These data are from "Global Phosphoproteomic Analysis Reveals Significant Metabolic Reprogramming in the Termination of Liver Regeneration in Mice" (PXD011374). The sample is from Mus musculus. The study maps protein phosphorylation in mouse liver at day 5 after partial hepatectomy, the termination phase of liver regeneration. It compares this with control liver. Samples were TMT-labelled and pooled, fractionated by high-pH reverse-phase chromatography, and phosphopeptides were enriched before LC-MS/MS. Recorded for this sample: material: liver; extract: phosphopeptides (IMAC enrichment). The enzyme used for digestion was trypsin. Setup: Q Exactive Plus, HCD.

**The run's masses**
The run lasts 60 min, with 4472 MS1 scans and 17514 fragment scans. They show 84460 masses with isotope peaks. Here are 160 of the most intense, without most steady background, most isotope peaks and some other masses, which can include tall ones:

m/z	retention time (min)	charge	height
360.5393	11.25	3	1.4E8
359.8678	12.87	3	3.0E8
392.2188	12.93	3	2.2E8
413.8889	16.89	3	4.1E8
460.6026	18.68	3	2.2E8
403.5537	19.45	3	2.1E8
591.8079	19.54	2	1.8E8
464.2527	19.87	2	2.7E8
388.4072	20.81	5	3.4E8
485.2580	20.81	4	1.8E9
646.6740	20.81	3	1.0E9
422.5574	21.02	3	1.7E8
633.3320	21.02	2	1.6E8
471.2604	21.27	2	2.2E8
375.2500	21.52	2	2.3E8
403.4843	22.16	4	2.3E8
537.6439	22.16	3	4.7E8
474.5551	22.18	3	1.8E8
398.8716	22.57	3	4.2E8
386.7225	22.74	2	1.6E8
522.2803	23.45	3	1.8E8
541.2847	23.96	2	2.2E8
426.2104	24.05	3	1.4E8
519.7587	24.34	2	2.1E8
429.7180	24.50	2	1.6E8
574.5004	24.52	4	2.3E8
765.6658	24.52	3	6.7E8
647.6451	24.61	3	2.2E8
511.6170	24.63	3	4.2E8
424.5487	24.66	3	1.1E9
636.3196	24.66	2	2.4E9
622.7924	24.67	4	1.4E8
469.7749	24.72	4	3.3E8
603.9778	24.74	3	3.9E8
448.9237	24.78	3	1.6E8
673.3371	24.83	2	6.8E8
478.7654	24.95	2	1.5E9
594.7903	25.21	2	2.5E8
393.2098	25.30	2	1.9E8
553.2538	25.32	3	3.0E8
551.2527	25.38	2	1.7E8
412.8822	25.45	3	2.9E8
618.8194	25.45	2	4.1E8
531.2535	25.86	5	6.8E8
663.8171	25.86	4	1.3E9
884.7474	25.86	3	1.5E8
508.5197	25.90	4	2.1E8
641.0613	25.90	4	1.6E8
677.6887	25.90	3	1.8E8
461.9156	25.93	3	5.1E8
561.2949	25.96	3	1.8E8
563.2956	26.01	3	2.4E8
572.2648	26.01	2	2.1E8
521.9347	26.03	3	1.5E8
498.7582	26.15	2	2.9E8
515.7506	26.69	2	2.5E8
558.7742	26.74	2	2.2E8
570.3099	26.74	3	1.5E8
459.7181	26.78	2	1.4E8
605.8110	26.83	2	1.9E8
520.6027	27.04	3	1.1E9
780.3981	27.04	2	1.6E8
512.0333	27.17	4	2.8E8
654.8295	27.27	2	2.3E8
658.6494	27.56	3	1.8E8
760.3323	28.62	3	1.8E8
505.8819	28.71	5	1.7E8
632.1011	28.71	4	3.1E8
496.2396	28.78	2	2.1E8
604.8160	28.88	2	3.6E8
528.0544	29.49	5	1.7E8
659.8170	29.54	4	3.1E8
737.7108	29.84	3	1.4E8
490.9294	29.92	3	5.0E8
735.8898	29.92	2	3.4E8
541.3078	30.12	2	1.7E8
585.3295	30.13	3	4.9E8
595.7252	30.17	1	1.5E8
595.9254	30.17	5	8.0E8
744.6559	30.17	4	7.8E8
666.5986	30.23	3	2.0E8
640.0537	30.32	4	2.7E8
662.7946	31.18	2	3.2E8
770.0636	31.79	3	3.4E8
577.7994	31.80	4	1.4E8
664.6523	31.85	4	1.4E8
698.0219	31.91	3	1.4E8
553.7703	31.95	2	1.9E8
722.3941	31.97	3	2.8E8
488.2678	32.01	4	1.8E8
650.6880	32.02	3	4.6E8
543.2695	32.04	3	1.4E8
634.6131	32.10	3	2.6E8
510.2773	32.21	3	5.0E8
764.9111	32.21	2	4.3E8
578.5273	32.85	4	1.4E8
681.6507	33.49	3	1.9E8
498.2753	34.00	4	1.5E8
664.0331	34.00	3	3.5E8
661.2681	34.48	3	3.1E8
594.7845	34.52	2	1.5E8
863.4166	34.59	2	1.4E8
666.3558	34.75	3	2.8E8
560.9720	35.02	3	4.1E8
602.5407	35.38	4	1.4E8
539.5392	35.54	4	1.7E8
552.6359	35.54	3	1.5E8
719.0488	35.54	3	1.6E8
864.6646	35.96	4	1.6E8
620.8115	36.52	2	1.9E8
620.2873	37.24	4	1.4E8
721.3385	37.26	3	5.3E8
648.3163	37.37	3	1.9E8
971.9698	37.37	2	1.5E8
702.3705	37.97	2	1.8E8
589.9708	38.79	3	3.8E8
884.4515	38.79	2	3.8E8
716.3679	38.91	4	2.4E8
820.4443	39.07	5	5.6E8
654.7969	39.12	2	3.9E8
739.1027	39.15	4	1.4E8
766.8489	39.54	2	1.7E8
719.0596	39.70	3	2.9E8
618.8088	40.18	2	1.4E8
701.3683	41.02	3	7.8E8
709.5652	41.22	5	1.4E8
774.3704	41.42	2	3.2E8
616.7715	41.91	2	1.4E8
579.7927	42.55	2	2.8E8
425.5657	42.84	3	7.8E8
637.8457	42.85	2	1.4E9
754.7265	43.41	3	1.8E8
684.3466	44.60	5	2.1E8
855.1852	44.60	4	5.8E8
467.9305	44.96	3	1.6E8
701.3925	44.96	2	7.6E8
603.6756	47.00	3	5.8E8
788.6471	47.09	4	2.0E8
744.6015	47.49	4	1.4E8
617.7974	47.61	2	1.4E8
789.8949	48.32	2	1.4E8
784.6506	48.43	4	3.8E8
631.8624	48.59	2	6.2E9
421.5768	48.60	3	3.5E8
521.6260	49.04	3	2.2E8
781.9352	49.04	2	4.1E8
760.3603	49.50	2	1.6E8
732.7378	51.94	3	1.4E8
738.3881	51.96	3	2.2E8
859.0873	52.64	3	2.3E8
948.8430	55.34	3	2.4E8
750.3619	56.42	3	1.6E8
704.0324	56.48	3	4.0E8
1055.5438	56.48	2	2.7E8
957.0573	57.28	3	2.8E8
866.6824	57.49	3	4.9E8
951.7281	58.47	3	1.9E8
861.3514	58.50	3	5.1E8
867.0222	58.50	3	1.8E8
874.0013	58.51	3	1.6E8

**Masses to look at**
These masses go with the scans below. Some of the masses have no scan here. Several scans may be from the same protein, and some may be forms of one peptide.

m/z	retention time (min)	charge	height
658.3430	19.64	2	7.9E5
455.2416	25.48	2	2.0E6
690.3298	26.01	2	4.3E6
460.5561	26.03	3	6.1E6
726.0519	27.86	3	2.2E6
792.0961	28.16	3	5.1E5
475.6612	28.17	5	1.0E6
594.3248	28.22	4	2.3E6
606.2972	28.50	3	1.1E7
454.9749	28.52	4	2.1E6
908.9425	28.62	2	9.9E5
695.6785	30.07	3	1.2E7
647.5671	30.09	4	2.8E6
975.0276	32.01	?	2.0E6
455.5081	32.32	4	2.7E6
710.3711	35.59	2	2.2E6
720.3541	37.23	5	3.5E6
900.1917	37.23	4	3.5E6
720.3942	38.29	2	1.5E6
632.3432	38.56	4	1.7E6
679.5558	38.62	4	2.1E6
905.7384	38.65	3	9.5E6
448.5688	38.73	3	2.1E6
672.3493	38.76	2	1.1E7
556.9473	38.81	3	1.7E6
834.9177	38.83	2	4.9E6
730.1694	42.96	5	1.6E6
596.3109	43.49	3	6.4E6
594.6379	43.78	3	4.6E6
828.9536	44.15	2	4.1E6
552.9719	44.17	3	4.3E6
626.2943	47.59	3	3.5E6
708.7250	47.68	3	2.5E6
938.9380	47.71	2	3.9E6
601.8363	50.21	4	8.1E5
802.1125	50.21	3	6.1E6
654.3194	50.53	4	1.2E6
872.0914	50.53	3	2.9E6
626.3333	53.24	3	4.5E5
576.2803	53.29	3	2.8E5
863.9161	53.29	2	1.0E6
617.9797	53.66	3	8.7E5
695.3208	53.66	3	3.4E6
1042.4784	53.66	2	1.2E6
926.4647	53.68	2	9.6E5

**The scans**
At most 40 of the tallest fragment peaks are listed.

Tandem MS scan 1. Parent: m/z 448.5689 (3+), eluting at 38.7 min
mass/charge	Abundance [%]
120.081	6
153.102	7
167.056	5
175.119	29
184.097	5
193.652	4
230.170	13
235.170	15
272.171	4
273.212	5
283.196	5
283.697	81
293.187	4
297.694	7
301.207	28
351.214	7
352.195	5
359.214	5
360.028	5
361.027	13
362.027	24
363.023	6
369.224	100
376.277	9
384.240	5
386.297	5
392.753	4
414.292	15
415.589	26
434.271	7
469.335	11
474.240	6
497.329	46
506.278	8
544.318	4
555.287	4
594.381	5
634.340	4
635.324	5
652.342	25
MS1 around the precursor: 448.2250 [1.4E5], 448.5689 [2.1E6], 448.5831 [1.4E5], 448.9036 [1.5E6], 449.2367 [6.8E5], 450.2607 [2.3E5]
Matched peaks:
- y1, 175.119
- whole tag, 230.170
- y2, 272.171
- a1, 273.212
- b1, 301.207
- y3-H2O, 351.214
- y3-NH3, 352.195
- y3, 369.224
- a2, 386.297
- b2, 414.292
- b3-H3PO4, 497.329
- y5, 555.287
- b4-H3PO4, 594.381
- y6, 652.342
Peptide matches:
1) (+229.16)-ALT(+79.97)PPADPPR (confidence 0.99)
Protein: PDZ and LIM domain protein 7 (Pdlim7, Q3TJD7)

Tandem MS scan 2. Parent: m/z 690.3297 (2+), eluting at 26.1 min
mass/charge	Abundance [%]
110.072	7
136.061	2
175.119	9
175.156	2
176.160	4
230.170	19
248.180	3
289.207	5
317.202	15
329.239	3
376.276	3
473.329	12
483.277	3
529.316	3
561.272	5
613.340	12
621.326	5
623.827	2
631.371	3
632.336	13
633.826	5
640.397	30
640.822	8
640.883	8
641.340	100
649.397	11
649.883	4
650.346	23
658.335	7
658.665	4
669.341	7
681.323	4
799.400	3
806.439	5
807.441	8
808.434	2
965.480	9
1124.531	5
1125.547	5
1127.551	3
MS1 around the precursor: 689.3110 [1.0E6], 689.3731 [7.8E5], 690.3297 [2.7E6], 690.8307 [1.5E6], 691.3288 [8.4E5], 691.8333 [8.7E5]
Matched peaks:
- imm(H), 110.072
- y1, 175.119
- whole tag, 230.170
- a1, 289.207
- b1, 317.202
- b3-H3PO4, 483.277
- y5, 613.340
- precursor-H3PO4^2, 641.340
- b5-H3PO4, 669.341
- precursor-H2O^2, 681.323
- y7, 799.400
- y9-H3PO4, 965.480
Peptide matches:
1) (+229.16)-SPS(+79.97)ADSIHTR (confidence 0.85)
Protein: Phosphatidylinositide phosphatase SAC2 (Inpp5f, Q8CDA1)

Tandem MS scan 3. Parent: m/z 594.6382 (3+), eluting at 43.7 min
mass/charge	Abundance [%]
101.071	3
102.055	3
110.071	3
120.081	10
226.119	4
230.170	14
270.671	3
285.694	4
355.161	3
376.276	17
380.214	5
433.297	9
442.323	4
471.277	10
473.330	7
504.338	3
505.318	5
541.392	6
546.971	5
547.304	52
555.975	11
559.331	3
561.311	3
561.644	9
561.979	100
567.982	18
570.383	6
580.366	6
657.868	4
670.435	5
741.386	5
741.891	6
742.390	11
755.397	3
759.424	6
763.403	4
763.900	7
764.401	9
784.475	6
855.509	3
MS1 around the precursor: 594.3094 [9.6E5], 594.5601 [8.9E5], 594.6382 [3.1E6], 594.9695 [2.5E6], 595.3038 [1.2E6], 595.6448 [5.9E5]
Matched peaks:
- imm(Q), 101.071
- imm(E), 102.055
- imm(F), 120.081
- whole tag, 230.170
- y1, 376.276
- y2, 433.297
- precursor-H3PO4^3, 561.979
- y3, 580.366
- y5, 855.509
Peptide matches:
1) (+229.16)-S(+79.97)TSREGFQFGK(+229.16) (confidence 0.50)
2) (+229.16)-STS(+79.97)REGFQFGK(+229.16) (confidence 0.25)
3) (+229.16)-ST(+79.97)SREGFQFGK(+229.16) (confidence 0.15)
The peaks do not settle the modification site.
Protein: E3 SUMO-protein ligase RanBP2 (Ranbp2, Q9ERU9)

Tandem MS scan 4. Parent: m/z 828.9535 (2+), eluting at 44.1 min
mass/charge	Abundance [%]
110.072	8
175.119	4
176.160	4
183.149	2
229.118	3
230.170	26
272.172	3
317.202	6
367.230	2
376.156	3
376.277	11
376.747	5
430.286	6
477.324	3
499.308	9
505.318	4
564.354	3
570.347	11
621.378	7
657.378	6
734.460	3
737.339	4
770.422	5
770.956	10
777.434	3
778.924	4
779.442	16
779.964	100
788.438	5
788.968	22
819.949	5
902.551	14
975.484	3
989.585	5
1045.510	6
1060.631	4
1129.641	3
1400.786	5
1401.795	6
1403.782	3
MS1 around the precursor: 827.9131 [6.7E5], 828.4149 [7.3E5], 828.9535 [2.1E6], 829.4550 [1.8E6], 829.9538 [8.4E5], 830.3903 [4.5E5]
Matched peaks:
- whole tag, 230.170
- b1, 317.202
- y1, 376.277
- b2, 430.286
- y2, 477.324
- b3-H3PO4, 499.308
- y3, 564.354
- b4-H3PO4, 570.347
- y4, 621.378
- b5-H3PO4, 657.378
- y5, 734.460
- b5-H2O, 737.339
- precursor-H3PO4^2, 779.964
- precursor-H2O^2, 819.949
- y7, 902.551
- y8, 989.585
- y9, 1060.631
- y10-H3PO4, 1129.641
Peptide matches:
1) (+229.16)-SLS(+79.97)ASPALGSTK(+229.16) (confidence 0.99)
Protein: NAD kinase (Nadk, P58058)

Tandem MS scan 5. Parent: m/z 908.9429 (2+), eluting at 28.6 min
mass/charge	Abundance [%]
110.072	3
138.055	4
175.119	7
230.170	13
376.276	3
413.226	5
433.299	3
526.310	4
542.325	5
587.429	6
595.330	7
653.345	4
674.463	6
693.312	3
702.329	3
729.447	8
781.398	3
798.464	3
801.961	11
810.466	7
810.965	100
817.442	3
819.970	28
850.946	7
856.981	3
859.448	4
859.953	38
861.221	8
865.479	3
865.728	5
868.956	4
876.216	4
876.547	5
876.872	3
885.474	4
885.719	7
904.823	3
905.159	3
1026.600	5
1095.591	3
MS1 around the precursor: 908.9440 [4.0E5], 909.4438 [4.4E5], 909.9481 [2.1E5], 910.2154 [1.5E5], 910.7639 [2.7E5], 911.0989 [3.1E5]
Matched peaks:
- imm(H), 110.072
- y1, 175.119
- whole tag, 230.170
- y3, 413.226
- y4, 526.310
- b1, 587.429
- y5-H3PO4, 595.330
- b2, 674.463
- y5, 693.312
- y7-H3PO4, 781.398
- precursor-H3PO4^2, 859.953
- b6-H3PO4, 1026.600
Peptide matches:
1) (+229.16)-K(+229.16)SPS(+79.97)ADS(+79.97)IHTR (confidence 0.95)
2) (+229.16)-K(+229.16)S(+79.97)PSADS(+79.97)IHTR (confidence 0.05)
The peaks do not settle the modification site.
Protein: Phosphatidylinositide phosphatase SAC2 (Inpp5f, Q8CDA1)

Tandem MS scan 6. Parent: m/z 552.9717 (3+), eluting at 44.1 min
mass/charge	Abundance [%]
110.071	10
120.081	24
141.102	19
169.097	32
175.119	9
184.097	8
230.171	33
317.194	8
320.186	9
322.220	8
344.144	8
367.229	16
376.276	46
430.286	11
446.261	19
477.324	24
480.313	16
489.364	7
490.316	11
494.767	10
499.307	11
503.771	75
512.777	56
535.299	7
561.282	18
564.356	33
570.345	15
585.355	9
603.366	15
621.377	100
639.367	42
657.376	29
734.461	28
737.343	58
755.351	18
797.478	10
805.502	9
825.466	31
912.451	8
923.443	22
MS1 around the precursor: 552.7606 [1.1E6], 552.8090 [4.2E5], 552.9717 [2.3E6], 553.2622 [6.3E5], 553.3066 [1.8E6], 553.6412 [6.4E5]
Same neutral mass as scan 4, in a different charge state and at about the same time. The peaks in common include scan 4's b2, y1, y2, y3, y4 and y5.
Matched peaks:
- internal PA-CO, 141.102
- internal PA, 169.097
- whole tag, 230.171
- y1, 376.276
- b2, 430.286
- y2, 477.324
- b3-H3PO4, 499.307
- y3, 564.356
- b4-H3PO4, 570.345
- y4-H2O, 603.366
- y4, 621.377
- b5-H3PO4, 657.376
- y5, 734.461
- b5-H2O, 737.343
- b5, 755.351
- y6, 805.502
- b7-H3PO4, 825.466
- b7, 923.443
Peptide matches:
1) (+229.16)-SLS(+79.97)ASPALGSTK(+229.16) (confidence 0.95)
Protein: NAD kinase (Nadk, P58058)

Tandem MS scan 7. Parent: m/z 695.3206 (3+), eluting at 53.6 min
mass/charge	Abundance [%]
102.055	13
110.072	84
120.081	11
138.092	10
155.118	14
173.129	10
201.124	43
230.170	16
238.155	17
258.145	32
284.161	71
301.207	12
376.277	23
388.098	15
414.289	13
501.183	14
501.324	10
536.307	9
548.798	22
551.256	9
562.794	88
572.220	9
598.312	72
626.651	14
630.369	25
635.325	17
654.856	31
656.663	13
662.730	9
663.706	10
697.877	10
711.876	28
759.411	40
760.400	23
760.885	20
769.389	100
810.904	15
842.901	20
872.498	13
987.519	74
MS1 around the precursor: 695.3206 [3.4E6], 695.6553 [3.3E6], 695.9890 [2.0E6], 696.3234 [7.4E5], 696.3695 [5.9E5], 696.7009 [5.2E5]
Matched peaks:
- imm(E), 102.055
- imm(H), 110.072
- y2-H3PO4, 201.124
- whole tag, 230.170
- b1, 301.207
- b2, 414.289
- b3, 501.324
- b8^2, 562.794
- b9^2, 598.312
- b4, 630.369
- b10^2, 654.856
- b11^2, 711.876
- b5, 759.411
- b12-NH3^2, 760.885
- b12^2, 769.389
- b13^2, 842.901
- b6, 872.498
- b7, 987.519
Peptide matches:
1) (+229.16)-AISEELDHALNDM(+15.99)TS(+79.97)I (confidence 0.90)
2) (+229.16)-AISEELDHALNDM(+15.99)T(+79.97)SI (confidence 0.05)
The peaks do not settle the modification site.
Protein: Tropomyosin alpha-1 chain (Tpm1, P58771)

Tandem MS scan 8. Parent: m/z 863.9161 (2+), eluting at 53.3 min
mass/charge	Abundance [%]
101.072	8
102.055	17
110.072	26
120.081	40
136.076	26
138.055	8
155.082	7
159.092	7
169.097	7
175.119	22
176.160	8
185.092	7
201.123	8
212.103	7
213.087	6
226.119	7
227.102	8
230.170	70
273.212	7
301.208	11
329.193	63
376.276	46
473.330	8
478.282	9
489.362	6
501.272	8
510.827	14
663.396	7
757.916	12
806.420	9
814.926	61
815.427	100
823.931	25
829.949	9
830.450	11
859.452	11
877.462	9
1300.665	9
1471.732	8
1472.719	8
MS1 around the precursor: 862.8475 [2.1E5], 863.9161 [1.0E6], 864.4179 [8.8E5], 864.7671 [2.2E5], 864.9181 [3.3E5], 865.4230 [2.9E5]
Matched peaks:
- y1, 175.119
- whole tag, 230.170
- a1, 273.212
- b1, 301.208
- y3, 329.193
- b3-H3PO4, 501.272
- precursor-H3PO4^2, 814.926
- precursor-H3PO4^2 M+1, 815.427
- b6-H3PO4, 859.452
- b10-H3PO4, 1300.665
Peptide matches:
1) (+229.16)-AMS(+79.97)LNMLNVDGPR (confidence 0.90)
Protein: Kinesin light chain 3 (Klc3, Q91W40)

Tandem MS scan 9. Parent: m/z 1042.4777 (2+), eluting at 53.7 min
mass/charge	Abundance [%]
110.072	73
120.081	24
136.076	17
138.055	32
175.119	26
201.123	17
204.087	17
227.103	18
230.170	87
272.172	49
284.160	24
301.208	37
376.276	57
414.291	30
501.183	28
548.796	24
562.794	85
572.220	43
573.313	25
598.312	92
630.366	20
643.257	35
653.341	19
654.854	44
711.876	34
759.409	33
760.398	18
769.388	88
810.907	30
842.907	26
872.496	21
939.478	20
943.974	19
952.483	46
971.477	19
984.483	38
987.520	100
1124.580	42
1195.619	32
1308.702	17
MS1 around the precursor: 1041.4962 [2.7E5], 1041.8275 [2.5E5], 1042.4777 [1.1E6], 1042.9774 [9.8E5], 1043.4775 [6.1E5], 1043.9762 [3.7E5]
Same neutral mass as scan 7, in a different charge state and at about the same time. The peaks in common include scan 7's b6, b7, b8^2, b9^2, b10^2, b11^2, b12^2 and b13^2.
Matched peaks:
- imm(H), 110.072
- y2-H3PO4, 201.123
- whole tag, 230.170
- b1, 301.208
- b2, 414.291
- b8^2, 562.794
- b9^2, 598.312
- b4, 630.366
- b10^2, 654.854
- b11^2, 711.876
- b5, 759.409
- b12^2, 769.388
- b13^2, 842.907
- b6, 872.496
- b7, 987.520
- b8, 1124.580
- b9, 1195.619
- b10, 1308.702
Peptide matches:
1) (+229.16)-AISEELDHALNDM(+15.99)TS(+79.97)I (confidence 0.80)
2) (+229.16)-AISEELDHALNDM(+15.99)T(+79.97)SI (confidence 0.15)
The peaks do not settle the modification site.
Protein: Tropomyosin alpha-1 chain (Tpm1, P58771)

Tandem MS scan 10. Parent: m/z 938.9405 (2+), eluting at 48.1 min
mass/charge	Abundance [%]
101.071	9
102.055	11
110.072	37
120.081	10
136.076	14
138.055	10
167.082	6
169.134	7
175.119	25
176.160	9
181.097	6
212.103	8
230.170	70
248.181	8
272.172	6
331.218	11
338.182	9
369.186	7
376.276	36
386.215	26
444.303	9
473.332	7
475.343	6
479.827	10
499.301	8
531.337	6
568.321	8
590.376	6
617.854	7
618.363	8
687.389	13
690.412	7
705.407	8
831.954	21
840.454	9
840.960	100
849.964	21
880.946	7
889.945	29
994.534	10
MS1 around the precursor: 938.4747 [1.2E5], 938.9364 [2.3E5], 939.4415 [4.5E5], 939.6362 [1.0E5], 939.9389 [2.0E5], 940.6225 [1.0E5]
Matched peaks:
- imm(E), 102.055
- y1, 175.119
- internal PGG, 212.103
- whole tag, 230.170
- b1, 331.218
- y4-NH3, 369.186
- y4, 386.215
- b2, 444.303
- y5, 499.301
- b3, 531.337
- y6-H3PO4, 568.321
- a4, 590.376
- b4, 618.363
- b5-H3PO4, 687.389
- precursor-H3PO4^2, 889.945
- y10-H3PO4, 994.534
Peptide matches:
1) (+229.16)-TISSS(+79.97)PSIES(+79.97)LPGGR (confidence 0.85)
Protein: TBC1 domain family member 5 (Tbc1d5, Q80XQ2)

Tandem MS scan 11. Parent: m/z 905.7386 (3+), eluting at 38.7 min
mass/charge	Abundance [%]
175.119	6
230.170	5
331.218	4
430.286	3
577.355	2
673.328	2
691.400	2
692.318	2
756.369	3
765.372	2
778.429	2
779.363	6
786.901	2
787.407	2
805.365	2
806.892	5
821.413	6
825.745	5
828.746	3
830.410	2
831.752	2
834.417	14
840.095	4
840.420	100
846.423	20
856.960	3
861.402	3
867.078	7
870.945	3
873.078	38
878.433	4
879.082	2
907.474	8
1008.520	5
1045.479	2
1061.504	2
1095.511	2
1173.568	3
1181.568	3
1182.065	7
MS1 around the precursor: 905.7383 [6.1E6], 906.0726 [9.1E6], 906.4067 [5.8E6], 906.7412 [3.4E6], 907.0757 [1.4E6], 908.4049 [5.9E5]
Matched peaks:
- y1, 175.119
- whole tag, 230.170
- b1, 331.218
- b2, 430.286
- b3, 577.355
- y12-H3PO4^2, 673.328
- b4, 691.400
- b5, 778.429
- y7, 779.363
- b12-H3PO4^2, 786.901
- b12-H3PO4^2 M+1, 787.407
- y14-H3PO4^2, 805.365
- y8-NH3, 861.402
- precursor-H3PO4^3, 873.078
- y8, 878.433
- b6, 907.474
- b7, 1008.520
- y10-H3PO4, 1061.504
Peptide matches:
1) (+229.16)-TVFNSETPS(+79.97)RQNS(+79.97)VSSNTSQR (confidence 0.90)
2) (+229.16)-TVFNSET(+79.97)PSRQNS(+79.97)VSSNTSQR (confidence 0.10)
The peaks do not settle the modification site.
Protein: Target of Myb1 membrane trafficking protein (Tom1, O88746)

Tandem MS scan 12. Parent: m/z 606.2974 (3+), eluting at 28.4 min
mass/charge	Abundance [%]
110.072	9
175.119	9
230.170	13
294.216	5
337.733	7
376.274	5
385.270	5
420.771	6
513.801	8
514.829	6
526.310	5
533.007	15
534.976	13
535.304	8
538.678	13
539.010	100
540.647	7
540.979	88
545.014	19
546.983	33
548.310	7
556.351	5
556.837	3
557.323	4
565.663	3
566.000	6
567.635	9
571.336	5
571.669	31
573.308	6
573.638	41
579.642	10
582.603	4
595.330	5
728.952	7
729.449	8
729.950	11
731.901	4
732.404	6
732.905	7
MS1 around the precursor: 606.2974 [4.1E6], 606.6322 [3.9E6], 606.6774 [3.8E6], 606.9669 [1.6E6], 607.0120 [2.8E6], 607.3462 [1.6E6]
Matched peaks:
- imm(H), 110.072
- y1, 175.119
- whole tag, 230.170
- b1^2, 294.216
- b2^2, 337.733
- b4-H3PO4^2, 420.771
- b6-H3PO4^2, 513.801
- y4, 526.310
- precursor-H3PO4^3, 573.638
- y5-H3PO4, 595.330
Peptide matches:
1) (+229.16)-K(+229.16)SPS(+79.97)ADS(+79.97)IHTR (confidence 0.80)
2) (+229.16)-K(+229.16)S(+79.97)PSADS(+79.97)IHTR (confidence 0.15)
The peaks do not settle the modification site.
Protein: Phosphatidylinositide phosphatase SAC2 (Inpp5f, Q8CDA1)

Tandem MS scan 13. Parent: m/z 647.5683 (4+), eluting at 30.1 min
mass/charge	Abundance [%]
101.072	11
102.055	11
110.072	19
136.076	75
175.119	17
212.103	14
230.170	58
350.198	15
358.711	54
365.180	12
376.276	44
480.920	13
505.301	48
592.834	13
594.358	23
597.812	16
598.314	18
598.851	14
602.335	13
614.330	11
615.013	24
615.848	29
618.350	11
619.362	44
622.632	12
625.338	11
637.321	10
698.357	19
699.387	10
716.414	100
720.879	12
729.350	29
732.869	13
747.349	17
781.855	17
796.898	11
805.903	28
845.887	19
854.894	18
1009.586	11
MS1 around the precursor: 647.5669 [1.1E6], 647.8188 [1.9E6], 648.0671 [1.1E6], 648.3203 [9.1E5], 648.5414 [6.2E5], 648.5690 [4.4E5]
Matched peaks:
- imm(Q), 101.072
- imm(E), 102.055
- imm(H), 110.072
- imm(Y), 136.076
- internal PN, 212.103
- whole tag, 230.170
- y4-NH3^2, 350.198
- y4^2, 358.711
- y1, 376.276
- y3-NH3, 602.335
- y3, 619.362
- b8-H3PO4^2, 698.357
- y4-NH3, 699.387
- y4, 716.414
- b8^2, 747.349
- b9-H2O^2, 781.855
- b10-H3PO4^2, 805.903
- b10-H2O^2, 845.887
- b10^2, 854.894
- b5-H3PO4, 1009.586
Peptide matches:
1) (+229.16)-HK(+229.16)SES(+79.97)PC(+57.02)ESQYPNEK(+229.16) (confidence 0.80)
2) (+229.16)-HK(+229.16)S(+79.97)ESPC(+57.02)ESQYPNEK(+229.16) (confidence 0.10)
The peaks do not settle the modification site.
Protein: THO complex subunit 2 (Thoc2, B1AZI6)

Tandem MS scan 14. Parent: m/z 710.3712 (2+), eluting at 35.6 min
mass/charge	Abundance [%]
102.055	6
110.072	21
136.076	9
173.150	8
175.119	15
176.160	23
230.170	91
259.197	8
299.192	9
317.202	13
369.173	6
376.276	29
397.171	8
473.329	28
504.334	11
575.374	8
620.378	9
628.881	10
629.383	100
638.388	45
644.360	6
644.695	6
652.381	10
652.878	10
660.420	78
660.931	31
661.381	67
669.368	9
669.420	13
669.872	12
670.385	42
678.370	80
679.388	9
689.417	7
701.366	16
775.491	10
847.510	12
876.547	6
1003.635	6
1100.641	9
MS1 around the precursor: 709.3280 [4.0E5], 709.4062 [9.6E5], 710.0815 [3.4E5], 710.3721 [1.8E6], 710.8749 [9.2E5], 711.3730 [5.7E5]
Matched peaks:
- whole tag, 230.170
- a1, 369.173
- y1, 376.276
- b1, 397.171
- y2, 504.334
- y3, 575.374
- precursor-H3PO4^2, 661.381
- precursor-CH4SO^2, 678.370
- precursor-H2O^2, 701.366
- y5, 775.491
- y6, 876.547
Peptide matches:
1) (+229.16)-S(+79.97)M(+15.99)TSLAQK(+229.16) (confidence 0.95)
Protein: DmX-like protein 1 (Dmxl1, Q6PNC0)

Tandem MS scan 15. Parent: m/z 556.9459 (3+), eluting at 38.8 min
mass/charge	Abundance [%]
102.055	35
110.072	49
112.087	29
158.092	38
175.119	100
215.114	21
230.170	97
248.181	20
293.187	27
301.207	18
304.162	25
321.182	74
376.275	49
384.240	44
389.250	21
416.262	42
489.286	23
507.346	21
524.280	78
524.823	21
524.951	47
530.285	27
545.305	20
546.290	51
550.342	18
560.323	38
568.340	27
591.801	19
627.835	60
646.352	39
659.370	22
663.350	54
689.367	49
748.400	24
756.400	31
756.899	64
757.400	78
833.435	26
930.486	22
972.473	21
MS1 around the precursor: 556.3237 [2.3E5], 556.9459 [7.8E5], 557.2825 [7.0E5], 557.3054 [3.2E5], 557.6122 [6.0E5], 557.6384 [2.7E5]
Matched peaks:
- imm(E), 102.055
- imm(R-NH3), 112.087
- y1-NH3, 158.092
- y1, 175.119
- whole tag, 230.170
- y2, 304.162
- y5-H2O^2, 321.182
- b3, 489.286
- y4, 546.290
- b4, 560.323
- y5, 659.370
- b5, 689.367
- y7, 833.435
Peptide matches:
1) (+229.16)-TGTAEM(+15.99)SSILEER (confidence 0.85)
Protein: ATP synthase F(1) complex subunit alpha, mitochondrial (Atp5f1a, Q03265)

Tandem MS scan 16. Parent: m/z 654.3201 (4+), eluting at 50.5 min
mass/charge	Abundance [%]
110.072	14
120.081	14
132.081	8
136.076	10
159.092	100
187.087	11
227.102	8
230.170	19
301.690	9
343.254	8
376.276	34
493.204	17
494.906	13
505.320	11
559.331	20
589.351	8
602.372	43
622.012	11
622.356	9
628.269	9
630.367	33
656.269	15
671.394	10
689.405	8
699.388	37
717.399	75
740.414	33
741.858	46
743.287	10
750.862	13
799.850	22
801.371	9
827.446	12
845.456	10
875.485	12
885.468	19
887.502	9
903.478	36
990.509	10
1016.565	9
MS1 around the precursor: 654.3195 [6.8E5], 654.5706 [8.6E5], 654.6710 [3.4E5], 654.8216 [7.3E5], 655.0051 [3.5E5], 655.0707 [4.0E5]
Matched peaks:
- imm(H), 110.072
- imm(Y), 136.076
- imm(W), 159.092
- internal PE, 227.102
- whole tag, 230.170
- y3^2, 301.690
- b1, 343.254
- y1, 376.276
- internal PEEH, 493.204
- y2, 505.320
- b3, 559.331
- y3, 602.372
- b4, 630.367
- internal PEEHY, 656.269
- y4-H2O, 671.394
- y4, 689.405
- b5-H2O, 699.388
- b5, 717.399
- y11-H3PO4^2, 750.862
- y11^2, 799.850
- y6-H3PO4, 845.456
- a6, 875.485
- b6-H2O, 885.468
- b6, 903.478
- b7, 1016.565
Peptide matches:
1) (+229.16)-ISEASWLPEEHYS(+79.97)SSPEK(+229.16) (confidence 0.40)
2) (+229.16)-ISEASWLPEEHYSS(+79.97)SPEK(+229.16) (confidence 0.35)
3) (+229.16)-ISEASWLPEEHYSSS(+79.97)PEK(+229.16) (confidence 0.20)
The peaks do not settle the modification site.
Protein: DmX-like protein 1 (Dmxl1, Q6PNC0)

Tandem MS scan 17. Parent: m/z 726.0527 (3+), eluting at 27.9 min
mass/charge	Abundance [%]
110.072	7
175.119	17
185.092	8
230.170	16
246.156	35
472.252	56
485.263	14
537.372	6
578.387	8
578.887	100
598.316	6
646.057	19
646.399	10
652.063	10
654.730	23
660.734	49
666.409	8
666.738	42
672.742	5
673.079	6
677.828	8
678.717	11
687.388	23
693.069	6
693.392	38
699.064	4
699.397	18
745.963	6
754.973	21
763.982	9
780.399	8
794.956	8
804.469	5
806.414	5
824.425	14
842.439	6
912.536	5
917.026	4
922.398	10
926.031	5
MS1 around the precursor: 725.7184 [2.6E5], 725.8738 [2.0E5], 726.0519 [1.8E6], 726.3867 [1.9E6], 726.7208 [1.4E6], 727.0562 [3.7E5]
Matched peaks:
- y1, 175.119
- whole tag, 230.170
- y2, 246.156
- y4, 472.252
- b3^2, 537.372
- b4-H3PO4^2, 578.887
- precursor-H3PO4^3, 693.392
- y8-H3PO4, 824.425
- y8, 922.398
Peptide matches:
1) (+229.16)-K(+229.16)EK(+229.16)T(+79.97)PATT(+79.97)PEAR (confidence 0.80)
2) (+229.16)-K(+229.16)EK(+229.16)T(+79.97)PAT(+79.97)TPEAR (confidence 0.10)
The peaks do not settle the modification site.
Protein: THO complex subunit 2 (Thoc2, B1AZI6)

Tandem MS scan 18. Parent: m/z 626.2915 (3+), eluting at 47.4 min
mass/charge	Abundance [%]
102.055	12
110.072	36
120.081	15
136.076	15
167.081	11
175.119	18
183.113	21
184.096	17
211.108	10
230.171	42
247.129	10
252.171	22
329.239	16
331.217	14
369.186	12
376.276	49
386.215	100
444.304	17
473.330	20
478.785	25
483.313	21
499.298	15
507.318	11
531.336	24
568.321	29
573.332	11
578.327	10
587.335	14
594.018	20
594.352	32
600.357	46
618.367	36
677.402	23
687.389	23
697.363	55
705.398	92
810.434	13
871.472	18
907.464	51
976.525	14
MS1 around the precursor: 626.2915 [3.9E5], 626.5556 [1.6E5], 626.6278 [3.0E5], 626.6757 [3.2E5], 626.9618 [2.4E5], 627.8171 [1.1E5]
Same neutral mass as scan 10, in a different charge state. A modification may sit on another residue here, which would move the fragments between the two sites. The peaks in common include scan 10's b1, b2, b3, b4, y1, y4 and y5.
Matched peaks:
- imm(E), 102.055
- y1, 175.119
- whole tag, 230.171
- b1, 331.217
- y4-NH3, 369.186
- y4, 386.215
- b2, 444.304
- y5, 499.298
- b3, 531.336
- y6-H3PO4, 568.321
- b4-H2O, 600.357
- b4, 618.367
- a5, 677.402
- b5-H2O, 687.389
- y7-H3PO4, 697.363
- b5, 705.398
- b7-H3PO4, 871.472
Peptide matches:
1) (+229.16)-TISSSPS(+79.97)IES(+79.97)LPGGR (confidence 0.95)
Protein: TBC1 domain family member 5 (Tbc1d5, Q80XQ2)

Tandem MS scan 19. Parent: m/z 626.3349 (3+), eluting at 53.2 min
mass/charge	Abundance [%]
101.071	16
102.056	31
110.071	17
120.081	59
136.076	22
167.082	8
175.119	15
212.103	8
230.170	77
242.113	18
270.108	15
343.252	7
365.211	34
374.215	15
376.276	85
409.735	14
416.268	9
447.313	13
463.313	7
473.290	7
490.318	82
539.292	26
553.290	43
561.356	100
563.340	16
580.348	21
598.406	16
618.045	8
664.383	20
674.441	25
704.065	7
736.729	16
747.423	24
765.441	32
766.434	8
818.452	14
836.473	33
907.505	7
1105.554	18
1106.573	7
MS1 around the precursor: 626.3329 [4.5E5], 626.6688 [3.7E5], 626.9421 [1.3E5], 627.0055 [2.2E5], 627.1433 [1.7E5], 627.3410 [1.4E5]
Matched peaks:
- imm(E), 102.056
- imm(F), 120.081
- whole tag, 230.170
- y1, 376.276
- b2, 416.268
- y2-NH3, 473.290
- y2, 490.318
- y3, 561.356
- b3, 563.340
- b4, 664.383
- y4, 674.441
- b5-H2O, 747.423
- b5, 765.441
- b6-H2O, 818.452
- b6, 836.473
- b7, 907.505
Peptide matches:
1) (+229.16)-SVFTTAAS(+79.97)ELANK(+229.16) (confidence 0.99)
Protein: E3 SUMO-protein ligase RanBP2 (Ranbp2, Q9ERU9)

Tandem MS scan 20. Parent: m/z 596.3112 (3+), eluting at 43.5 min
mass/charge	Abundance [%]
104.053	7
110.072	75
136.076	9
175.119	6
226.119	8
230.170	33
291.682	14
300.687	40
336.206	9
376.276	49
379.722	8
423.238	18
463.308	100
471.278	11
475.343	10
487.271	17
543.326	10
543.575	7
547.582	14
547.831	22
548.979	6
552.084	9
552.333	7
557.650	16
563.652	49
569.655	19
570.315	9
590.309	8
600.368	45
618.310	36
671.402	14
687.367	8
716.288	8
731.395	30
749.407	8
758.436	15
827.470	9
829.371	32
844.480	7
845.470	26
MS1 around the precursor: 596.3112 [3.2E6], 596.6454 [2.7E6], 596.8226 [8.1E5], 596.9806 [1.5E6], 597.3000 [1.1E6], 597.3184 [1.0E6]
Matched peaks:
- imm(M), 104.053
- imm(H), 110.072
- whole tag, 230.170
- y3-H2O^2, 291.682
- y3^2, 300.687
- y4^2, 336.206
- y1, 376.276
- y5^2, 379.722
- y6^2, 423.238
- y2, 463.308
- b3-H3PO4, 487.271
- precursor-H3PO4^3, 563.652
- precursor-H2O^3, 590.309
- y3, 600.368
- b4-H3PO4, 618.310
- y4, 671.402
- b4, 716.288
- b5-H3PO4, 731.395
- y5, 758.436
- b5, 829.371
- b6-H3PO4, 844.480
- y6, 845.470
Peptide matches:
1) (+229.16)-STS(+79.97)MLISSAHSK(+229.16) (confidence 0.45)
2) (+229.16)-S(+79.97)TSMLISSAHSK(+229.16) (confidence 0.30)
3) (+229.16)-ST(+79.97)SMLISSAHSK(+229.16) (confidence 0.20)
The peaks do not settle the modification site.
Protein: DmX-like protein 1 (Dmxl1, Q6PNC0)

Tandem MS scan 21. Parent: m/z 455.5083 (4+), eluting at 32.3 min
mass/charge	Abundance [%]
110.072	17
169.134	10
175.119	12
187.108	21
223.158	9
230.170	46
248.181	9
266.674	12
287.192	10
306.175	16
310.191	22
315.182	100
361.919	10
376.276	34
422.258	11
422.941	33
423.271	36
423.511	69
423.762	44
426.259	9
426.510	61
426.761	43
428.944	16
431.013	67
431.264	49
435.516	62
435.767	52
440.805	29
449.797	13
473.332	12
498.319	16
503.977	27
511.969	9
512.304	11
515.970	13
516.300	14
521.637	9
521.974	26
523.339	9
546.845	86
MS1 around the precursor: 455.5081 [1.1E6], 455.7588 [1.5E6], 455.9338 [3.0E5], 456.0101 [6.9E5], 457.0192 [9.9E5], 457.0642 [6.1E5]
Matched peaks:
- whole tag, 230.170
- b4-H3PO4^2, 315.182
- y1, 376.276
- precursor-H3PO4^4, 431.013
- precursor-H3PO4^4 M+1, 431.264
- y3^2, 440.805
- y4^2, 498.319
- y2, 523.339
- y5^2, 546.845
Peptide matches:
1) (+229.16)-RSSS(+79.97)PDK(+229.16)FK(+229.16) (confidence 0.80)
2) (+229.16)-RSS(+79.97)SPDK(+229.16)FK(+229.16) (confidence 0.10)
3) (+229.16)-RS(+79.97)SSPDK(+229.16)FK(+229.16) (confidence 0.05)
The peaks do not settle the modification site.
Protein: Coiled-coil domain-containing protein 6 (Ccdc6, D3YZP9)

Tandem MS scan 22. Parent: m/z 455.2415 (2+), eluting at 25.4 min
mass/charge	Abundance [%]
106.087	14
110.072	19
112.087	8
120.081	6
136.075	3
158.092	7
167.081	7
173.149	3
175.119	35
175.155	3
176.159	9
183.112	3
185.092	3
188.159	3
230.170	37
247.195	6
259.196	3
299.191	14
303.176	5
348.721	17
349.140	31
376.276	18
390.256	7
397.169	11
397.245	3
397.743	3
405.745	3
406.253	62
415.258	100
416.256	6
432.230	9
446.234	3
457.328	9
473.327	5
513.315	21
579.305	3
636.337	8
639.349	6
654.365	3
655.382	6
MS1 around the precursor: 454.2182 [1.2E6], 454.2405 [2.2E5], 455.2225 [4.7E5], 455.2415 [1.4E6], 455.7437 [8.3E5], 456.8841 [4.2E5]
Matched peaks: no ion series assigned
Peptide matches: unknown

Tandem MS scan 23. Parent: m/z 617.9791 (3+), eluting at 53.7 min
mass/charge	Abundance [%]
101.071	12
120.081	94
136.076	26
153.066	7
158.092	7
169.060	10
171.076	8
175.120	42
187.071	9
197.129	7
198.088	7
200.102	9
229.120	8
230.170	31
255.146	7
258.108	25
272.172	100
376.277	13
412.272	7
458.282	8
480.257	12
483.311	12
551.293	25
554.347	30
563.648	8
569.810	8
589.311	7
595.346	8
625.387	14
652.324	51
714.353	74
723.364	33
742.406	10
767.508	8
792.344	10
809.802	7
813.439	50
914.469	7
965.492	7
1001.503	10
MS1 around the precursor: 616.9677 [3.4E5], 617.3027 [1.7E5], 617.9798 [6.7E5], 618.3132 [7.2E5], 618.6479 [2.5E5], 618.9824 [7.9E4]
Matched peaks:
- imm(Q), 101.071
- imm(F), 120.081
- imm(Y), 136.076
- y1-NH3, 158.092
- y1, 175.120
- internal AQ, 200.102
- whole tag, 230.170
- b2-H3PO4, 412.272
- y4, 480.257
- b3-H3PO4, 483.311
- y5, 551.293
- b4-H3PO4, 554.347
- b5-H3PO4, 625.387
- b4, 652.324
- y6, 714.353
- b5, 723.364
- y8, 914.469
- y9, 1001.503
Peptide matches:
1) (+229.16)-LS(+79.97)AAAQSTVYAFSAR (confidence 0.99)
Protein: Glutathione peroxidase 1 (Gpx1, P11352)

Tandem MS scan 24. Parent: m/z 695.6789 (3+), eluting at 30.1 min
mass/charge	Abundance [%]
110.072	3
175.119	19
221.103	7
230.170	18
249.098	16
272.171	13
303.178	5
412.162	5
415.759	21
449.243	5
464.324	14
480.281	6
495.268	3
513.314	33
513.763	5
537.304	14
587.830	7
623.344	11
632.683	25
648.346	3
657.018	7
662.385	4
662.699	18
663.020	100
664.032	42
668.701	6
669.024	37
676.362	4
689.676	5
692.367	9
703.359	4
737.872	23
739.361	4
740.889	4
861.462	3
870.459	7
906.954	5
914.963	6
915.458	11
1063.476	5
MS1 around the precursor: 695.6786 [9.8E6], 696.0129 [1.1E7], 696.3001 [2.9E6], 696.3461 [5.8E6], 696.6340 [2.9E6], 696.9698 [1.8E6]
Matched peaks: no ion series assigned
Peptide matches: no confident match

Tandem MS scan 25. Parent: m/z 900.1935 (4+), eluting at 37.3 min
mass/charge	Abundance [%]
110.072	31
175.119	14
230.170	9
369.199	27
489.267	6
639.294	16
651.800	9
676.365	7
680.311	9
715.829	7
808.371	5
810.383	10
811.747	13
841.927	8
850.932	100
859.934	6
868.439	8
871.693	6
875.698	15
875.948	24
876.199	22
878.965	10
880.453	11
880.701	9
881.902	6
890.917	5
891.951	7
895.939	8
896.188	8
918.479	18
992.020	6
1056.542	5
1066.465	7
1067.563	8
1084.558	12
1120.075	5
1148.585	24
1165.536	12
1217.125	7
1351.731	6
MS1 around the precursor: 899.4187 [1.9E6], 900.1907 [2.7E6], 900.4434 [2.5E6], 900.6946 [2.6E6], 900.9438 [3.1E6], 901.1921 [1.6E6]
Matched peaks:
- imm(H), 110.072
- y1, 175.119
- whole tag, 230.170
- y3, 369.199
- b3, 639.294
- b9^2, 651.800
- y11^2, 676.365
- b10^2, 680.311
- b11^2, 715.829
- b14^2, 808.371
- y8, 810.383
- y23^3, 811.747
- precursor-H3PO4^4, 875.698
- precursor-H3PO4^4 M+1, 875.948
- precursor-H3PO4^4 M+2, 876.199
- b15^2, 881.902
- precursor-NH3^4, 895.939
- precursor-NH3^4 M+1, 896.188
- y16^2, 918.479
- y17^2, 992.020
- b7, 1066.465
- b8-H3PO4, 1067.563
- y20^2, 1084.558
- y21^2, 1120.075
- y22^2, 1148.585
- b8, 1165.536
- y23^2, 1217.125
- y11, 1351.731
Peptide matches:
1) (+229.16)-S(+79.97)LEPSENVHGAGGAFPASQTPSK(+229.16)PASADGHR (confidence 0.85)
Protein: Proto-oncogene tyrosine-protein kinase Src (Src, P05480)

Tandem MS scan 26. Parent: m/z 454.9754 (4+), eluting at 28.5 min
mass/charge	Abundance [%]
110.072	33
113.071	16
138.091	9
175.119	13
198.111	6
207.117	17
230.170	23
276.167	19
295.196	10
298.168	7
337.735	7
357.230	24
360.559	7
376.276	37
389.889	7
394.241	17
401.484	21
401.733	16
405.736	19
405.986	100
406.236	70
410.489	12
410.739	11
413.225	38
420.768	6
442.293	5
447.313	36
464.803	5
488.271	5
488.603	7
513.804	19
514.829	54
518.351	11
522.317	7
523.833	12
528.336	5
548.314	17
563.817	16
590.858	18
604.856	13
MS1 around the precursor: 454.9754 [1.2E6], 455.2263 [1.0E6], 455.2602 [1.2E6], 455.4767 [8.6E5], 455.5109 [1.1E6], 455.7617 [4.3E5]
Matched peaks:
- imm(H), 110.072
- y1, 175.119
- y3-H2O^2, 198.111
- y3^2, 207.117
- whole tag, 230.170
- y2, 276.167
- y5-H3PO4^2, 298.168
- b2^2, 337.735
- y3, 413.225
- b4-H3PO4^2, 420.768
- b6-H3PO4^2, 513.804
Peptide matches:
1) (+229.16)-K(+229.16)SPS(+79.97)ADS(+79.97)IHTR (confidence 0.60)
2) (+229.16)-K(+229.16)S(+79.97)PSADS(+79.97)IHTR (confidence 0.35)
The peaks do not settle the modification site.
Protein: Phosphatidylinositide phosphatase SAC2 (Inpp5f, Q8CDA1)

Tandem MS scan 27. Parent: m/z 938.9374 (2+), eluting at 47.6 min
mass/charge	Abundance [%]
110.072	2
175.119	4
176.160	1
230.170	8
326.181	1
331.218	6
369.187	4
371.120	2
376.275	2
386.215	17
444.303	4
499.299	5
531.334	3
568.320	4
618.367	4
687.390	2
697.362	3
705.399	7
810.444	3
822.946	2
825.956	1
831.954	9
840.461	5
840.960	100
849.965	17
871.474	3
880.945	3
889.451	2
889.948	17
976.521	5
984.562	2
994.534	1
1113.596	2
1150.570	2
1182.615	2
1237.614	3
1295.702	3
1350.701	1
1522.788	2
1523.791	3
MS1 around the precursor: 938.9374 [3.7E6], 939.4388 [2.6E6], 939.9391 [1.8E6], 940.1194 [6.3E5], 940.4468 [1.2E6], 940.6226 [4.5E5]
Same precursor as scan 10 and at about the same time. Recurring here: scan 10's b1, b2, b3, b4, y1, y4 and y5.
Matched peaks:
- y1, 175.119
- whole tag, 230.170
- b1, 331.218
- y4-NH3, 369.187
- y4, 386.215
- b2, 444.303
- y5, 499.299
- b3, 531.334
- y6-H3PO4, 568.320
- b4, 618.367
- b5-H3PO4, 687.390
- y7-H3PO4, 697.362
- y8-H3PO4, 810.444
- b7-H3PO4, 871.474
- precursor-H3PO4^2, 889.948
- b8-H3PO4, 984.562
- y10-H3PO4, 994.534
- b9-H3PO4, 1113.596
Peptide matches:
1) (+229.16)-TISSS(+79.97)PSIES(+79.97)LPGGR (confidence 0.70)
2) (+229.16)-TISSSPS(+79.97)IES(+79.97)LPGGR (confidence 0.25)
The peaks do not settle the modification site.
Protein: TBC1 domain family member 5 (Tbc1d5, Q80XQ2)

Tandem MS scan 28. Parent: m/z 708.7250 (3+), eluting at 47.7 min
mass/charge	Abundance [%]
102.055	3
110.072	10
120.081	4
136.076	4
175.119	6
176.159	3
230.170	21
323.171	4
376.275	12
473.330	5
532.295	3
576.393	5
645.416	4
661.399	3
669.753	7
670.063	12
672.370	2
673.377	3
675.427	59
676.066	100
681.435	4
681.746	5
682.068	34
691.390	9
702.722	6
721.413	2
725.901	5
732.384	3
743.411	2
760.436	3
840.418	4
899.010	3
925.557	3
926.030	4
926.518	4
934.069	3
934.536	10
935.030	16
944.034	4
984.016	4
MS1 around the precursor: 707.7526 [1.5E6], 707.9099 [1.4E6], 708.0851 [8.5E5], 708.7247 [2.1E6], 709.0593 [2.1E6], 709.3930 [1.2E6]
Matched peaks:
- imm(F), 120.081
- whole tag, 230.170
- y1, 376.275
- y3, 576.393
- y4-H3PO4, 645.416
- precursor-H3PO4^3, 676.066
- b9^2, 691.390
- precursor-H2O^3, 702.722
- b5, 721.413
- b10-H3PO4^2, 725.901
- y5-H3PO4, 760.436
- y5-H2O, 840.418
Peptide matches:
1) (+229.16)-GSSFLTSK(+229.16)DS(+79.97)SLK(+229.16) (confidence 0.85)
Protein: DmX-like protein 1 (Dmxl1, Q6PNC0)

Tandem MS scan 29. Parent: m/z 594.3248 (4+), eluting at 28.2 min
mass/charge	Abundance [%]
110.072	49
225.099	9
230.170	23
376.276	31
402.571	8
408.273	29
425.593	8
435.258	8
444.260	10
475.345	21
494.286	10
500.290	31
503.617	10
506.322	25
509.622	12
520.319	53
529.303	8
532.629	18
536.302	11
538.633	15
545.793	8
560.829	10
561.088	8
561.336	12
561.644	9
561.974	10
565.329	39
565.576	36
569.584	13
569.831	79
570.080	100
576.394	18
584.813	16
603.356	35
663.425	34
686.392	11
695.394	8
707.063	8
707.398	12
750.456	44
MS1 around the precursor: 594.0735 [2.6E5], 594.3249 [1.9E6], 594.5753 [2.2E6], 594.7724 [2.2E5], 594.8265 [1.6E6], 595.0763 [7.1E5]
Matched peaks:
- imm(H), 110.072
- internal SH, 225.099
- whole tag, 230.170
- y1, 376.276
- b3^2, 408.273
- y6-H2O^2, 435.258
- y6^2, 444.260
- y2, 475.345
- b5^2, 520.319
- y8^2, 536.302
- precursor-H3PO4^4, 569.831
- precursor-H3PO4^4 M+1, 570.080
- y3, 576.394
- b7-H3PO4^2, 603.356
- y4, 663.425
- b9-H3PO4^2, 695.394
- y5, 750.456
Peptide matches:
1) (+229.16)-K(+229.16)IDSHPS(+79.97)PSHSSTVK(+229.16) (confidence 0.98)
Protein: THO complex subunit 2 (Thoc2, B1AZI6)

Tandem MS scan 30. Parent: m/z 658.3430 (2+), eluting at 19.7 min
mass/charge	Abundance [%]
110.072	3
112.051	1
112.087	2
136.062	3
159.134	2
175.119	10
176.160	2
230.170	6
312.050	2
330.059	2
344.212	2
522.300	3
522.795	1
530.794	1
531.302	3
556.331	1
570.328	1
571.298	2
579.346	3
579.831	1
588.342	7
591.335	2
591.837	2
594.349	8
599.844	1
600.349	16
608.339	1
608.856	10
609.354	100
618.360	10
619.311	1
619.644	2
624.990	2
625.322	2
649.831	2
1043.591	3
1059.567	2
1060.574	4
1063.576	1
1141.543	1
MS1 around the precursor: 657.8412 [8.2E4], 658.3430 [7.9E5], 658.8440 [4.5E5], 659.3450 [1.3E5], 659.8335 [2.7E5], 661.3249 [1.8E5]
Matched peaks:
- imm(R-NH3), 112.087
- y1, 175.119
- whole tag, 230.170
- b1, 344.212
- b6-H3PO4^2, 522.300
- b6^2, 571.298
- precursor-H3PO4^2, 609.354
- precursor-NH3^2, 649.831
- b6-H3PO4, 1043.591
- b6, 1141.543
Peptide matches:
1) (+229.16)-NASS(+79.97)K(+229.16)DR (confidence 0.45)
2) (+229.16)-NAS(+79.97)SK(+229.16)DR (confidence 0.40)
The peaks do not settle the modification site.
Protein: DmX-like protein 1 (Dmxl1, Q6PNC0), if the peptide is right

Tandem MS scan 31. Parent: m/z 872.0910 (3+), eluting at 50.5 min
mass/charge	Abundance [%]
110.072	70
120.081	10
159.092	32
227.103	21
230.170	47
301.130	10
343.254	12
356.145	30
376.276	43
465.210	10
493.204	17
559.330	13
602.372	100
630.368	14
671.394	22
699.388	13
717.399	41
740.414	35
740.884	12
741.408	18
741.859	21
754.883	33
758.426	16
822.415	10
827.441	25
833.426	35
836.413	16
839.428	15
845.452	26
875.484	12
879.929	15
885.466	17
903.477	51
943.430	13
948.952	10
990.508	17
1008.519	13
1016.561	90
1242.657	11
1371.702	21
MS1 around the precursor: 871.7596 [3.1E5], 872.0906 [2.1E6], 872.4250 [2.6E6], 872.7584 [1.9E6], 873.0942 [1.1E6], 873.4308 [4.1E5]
Matched peaks:
- imm(H), 110.072
- imm(W), 159.092
- internal PE, 227.103
- whole tag, 230.170
- internal HY, 301.130
- b1, 343.254
- internal PEE, 356.145
- y1, 376.276
- internal PEEH, 493.204
- b3, 559.330
- y3, 602.372
- b4, 630.368
- y4-H3PO4, 671.394
- b5-H2O, 699.388
- b5, 717.399
- b11^2, 754.883
- y5-H3PO4, 758.426
- b12^2, 836.413
- precursor-H3PO4^3, 839.428
- y6-H3PO4, 845.452
- a6, 875.484
- b13^2, 879.929
- b6-H2O, 885.466
- b6, 903.477
- y6, 943.430
- y7-H3PO4, 1008.519
- b7, 1016.561
- b9, 1242.657
- b10, 1371.702
Peptide matches:
1) (+229.16)-ISEASWLPEEHYSSS(+79.97)PEK(+229.16) (confidence 0.98)
Protein: DmX-like protein 1 (Dmxl1, Q6PNC0)

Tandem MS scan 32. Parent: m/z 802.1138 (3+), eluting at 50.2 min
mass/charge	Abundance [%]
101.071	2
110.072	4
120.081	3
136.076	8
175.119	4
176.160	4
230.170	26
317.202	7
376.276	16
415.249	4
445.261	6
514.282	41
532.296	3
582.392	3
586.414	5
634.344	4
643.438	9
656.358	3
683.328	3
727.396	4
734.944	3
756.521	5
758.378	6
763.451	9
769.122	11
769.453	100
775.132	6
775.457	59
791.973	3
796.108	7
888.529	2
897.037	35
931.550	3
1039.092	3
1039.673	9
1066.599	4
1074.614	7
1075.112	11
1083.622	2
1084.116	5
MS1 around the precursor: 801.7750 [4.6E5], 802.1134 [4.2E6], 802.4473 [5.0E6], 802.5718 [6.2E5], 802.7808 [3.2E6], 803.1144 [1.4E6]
Matched peaks:
- imm(Q), 101.071
- whole tag, 230.170
- b1, 317.202
- y1, 376.276
- b2, 445.261
- b3-H3PO4, 514.282
- y3, 586.414
- b9-H3PO4^2, 634.344
- y4, 643.438
- b9^2, 683.328
- y11^2, 734.944
- y5, 756.521
- precursor-H3PO4^3, 769.453
- y12^2, 791.973
- precursor-H2O^3, 796.108
- y14-NH3^2, 888.529
- y14^2, 897.037
- y15-H3PO4^2, 931.550
- y8, 1039.673
Peptide matches:
1) (+229.16)-SQS(+79.97)PINC(+57.02)IRPSVLGPLK(+229.16) (confidence 0.99)
Protein: P2R1A-PPP2R2A-interacting phosphatase regulator 1 (Pabir1, Q9DB52)

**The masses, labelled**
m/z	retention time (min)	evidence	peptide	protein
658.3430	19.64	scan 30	(+229.16)-NASS(+79.97)K(+229.16)DR (only a guess)	Dmxl1, if the peptide is right
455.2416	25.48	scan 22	unlabelled	-
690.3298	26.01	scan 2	(+229.16)-SPS(+79.97)ADSIHTR	Inpp5f
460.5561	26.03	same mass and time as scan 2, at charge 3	(+229.16)-SPS(+79.97)ADSIHTR	Inpp5f
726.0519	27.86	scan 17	(+229.16)-K(+229.16)EK(+229.16)T(+79.97)PATT(+79.97)PEAR (site uncertain)	Thoc2
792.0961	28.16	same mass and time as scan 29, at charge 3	(+229.16)-K(+229.16)IDSHPS(+79.97)PSHSSTVK(+229.16)	Thoc2
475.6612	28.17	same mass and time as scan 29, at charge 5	(+229.16)-K(+229.16)IDSHPS(+79.97)PSHSSTVK(+229.16)	Thoc2
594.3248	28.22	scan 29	(+229.16)-K(+229.16)IDSHPS(+79.97)PSHSSTVK(+229.16)	Thoc2
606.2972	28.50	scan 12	(+229.16)-K(+229.16)SPS(+79.97)ADS(+79.97)IHTR (site uncertain)	Inpp5f
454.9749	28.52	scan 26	(+229.16)-K(+229.16)SPS(+79.97)ADS(+79.97)IHTR (site uncertain)	Inpp5f
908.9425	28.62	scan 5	(+229.16)-K(+229.16)SPS(+79.97)ADS(+79.97)IHTR (site uncertain)	Inpp5f
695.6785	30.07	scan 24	unlabelled	-
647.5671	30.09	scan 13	(+229.16)-HK(+229.16)SES(+79.97)PC(+57.02)ESQYPNEK(+229.16) (site uncertain)	Thoc2
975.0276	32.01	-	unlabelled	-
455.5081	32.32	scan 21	(+229.16)-RSSS(+79.97)PDK(+229.16)FK(+229.16) (site uncertain)	Ccdc6
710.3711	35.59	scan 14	(+229.16)-S(+79.97)M(+15.99)TSLAQK(+229.16)	Dmxl1
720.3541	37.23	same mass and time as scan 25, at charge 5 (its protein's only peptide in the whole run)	(+229.16)-S(+79.97)LEPSENVHGAGGAFPASQTPSK(+229.16)PASADGHR	Src (rests on one peptide)
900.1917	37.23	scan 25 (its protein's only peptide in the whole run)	(+229.16)-S(+79.97)LEPSENVHGAGGAFPASQTPSK(+229.16)PASADGHR	Src (rests on one peptide)
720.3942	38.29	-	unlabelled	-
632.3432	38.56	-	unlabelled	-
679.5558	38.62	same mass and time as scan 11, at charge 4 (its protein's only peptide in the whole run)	(+229.16)-TVFNSETPS(+79.97)RQNS(+79.97)VSSNTSQR (site uncertain)	Tom1 (rests on one peptide)
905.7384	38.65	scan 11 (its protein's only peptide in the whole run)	(+229.16)-TVFNSETPS(+79.97)RQNS(+79.97)VSSNTSQR (site uncertain)	Tom1 (rests on one peptide)
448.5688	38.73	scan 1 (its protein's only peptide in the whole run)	(+229.16)-ALT(+79.97)PPADPPR	Pdlim7 (rests on one peptide)
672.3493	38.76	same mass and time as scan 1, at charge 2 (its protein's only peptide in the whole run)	(+229.16)-ALT(+79.97)PPADPPR	Pdlim7 (rests on one peptide)
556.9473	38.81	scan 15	(+229.16)-TGTAEM(+15.99)SSILEER	Atp5f1a
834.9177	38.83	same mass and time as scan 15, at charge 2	(+229.16)-TGTAEM(+15.99)SSILEER	Atp5f1a
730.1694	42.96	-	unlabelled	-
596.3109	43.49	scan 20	(+229.16)-STS(+79.97)MLISSAHSK(+229.16) (site uncertain)	Dmxl1
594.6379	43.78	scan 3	(+229.16)-S(+79.97)TSREGFQFGK(+229.16) (site uncertain)	Ranbp2
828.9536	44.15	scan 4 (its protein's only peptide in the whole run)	(+229.16)-SLS(+79.97)ASPALGSTK(+229.16)	Nadk (rests on one peptide)
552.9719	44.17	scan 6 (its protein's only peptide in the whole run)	(+229.16)-SLS(+79.97)ASPALGSTK(+229.16)	Nadk (rests on one peptide)
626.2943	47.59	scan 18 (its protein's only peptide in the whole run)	(+229.16)-TISSSPS(+79.97)IES(+79.97)LPGGR	Tbc1d5 (rests on one peptide)
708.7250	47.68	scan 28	(+229.16)-GSSFLTSK(+229.16)DS(+79.97)SLK(+229.16)	Dmxl1
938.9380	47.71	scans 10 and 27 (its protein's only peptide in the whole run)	(+229.16)-TISSS(+79.97)PSIES(+79.97)LPGGR	Tbc1d5 (rests on one peptide)
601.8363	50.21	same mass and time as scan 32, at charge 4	(+229.16)-SQS(+79.97)PINC(+57.02)IRPSVLGPLK(+229.16)	Pabir1
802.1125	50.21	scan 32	(+229.16)-SQS(+79.97)PINC(+57.02)IRPSVLGPLK(+229.16)	Pabir1
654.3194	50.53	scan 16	(+229.16)-ISEASWLPEEHYS(+79.97)SSPEK(+229.16) (site uncertain)	Dmxl1
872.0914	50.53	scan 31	(+229.16)-ISEASWLPEEHYSSS(+79.97)PEK(+229.16)	Dmxl1
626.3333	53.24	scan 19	(+229.16)-SVFTTAAS(+79.97)ELANK(+229.16)	Ranbp2
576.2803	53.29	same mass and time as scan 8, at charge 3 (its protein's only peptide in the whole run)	(+229.16)-AMS(+79.97)LNMLNVDGPR	Klc3 (rests on one peptide)
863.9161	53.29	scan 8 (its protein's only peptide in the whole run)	(+229.16)-AMS(+79.97)LNMLNVDGPR	Klc3 (rests on one peptide)
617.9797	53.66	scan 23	(+229.16)-LS(+79.97)AAAQSTVYAFSAR	Gpx1
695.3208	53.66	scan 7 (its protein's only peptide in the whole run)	(+229.16)-AISEELDHALNDM(+15.99)TS(+79.97)I (site uncertain)	Tpm1 (rests on one peptide)
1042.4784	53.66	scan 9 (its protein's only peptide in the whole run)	(+229.16)-AISEELDHALNDM(+15.99)TS(+79.97)I (site uncertain)	Tpm1 (rests on one peptide)
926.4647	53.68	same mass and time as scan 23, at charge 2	(+229.16)-LS(+79.97)AAAQSTVYAFSAR	Gpx1

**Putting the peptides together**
- Scans 2, 5, 12 and 26: 2 peptides of Phosphatidylinositide phosphatase SAC2 (Inpp5f, Q8CDA1). These scans cover residues 940-950 of its 1132 residues.
- Scans 3 and 19: 2 peptides of E3 SUMO-protein ligase RanBP2 (Ranbp2, Q9ERU9). These scans cover residues 1134-1146 and 1790-1800 of its 3053 residues.
- Scans 13, 17 and 29: 3 peptides of THO complex subunit 2 (Thoc2, B1AZI6). These scans cover residues 1282-1293, 1411-1425 and 1512-1526 of its 1594 residues.
- Scans 14, 16, 20, 28 and 31: 4 peptides of DmX-like protein 1 (Dmxl1, Q6PNC0). These scans cover residues 570-581, 902-919, 1283-1290 and 1894-1906 of its 3013 residues. Scan 30 may belong here too.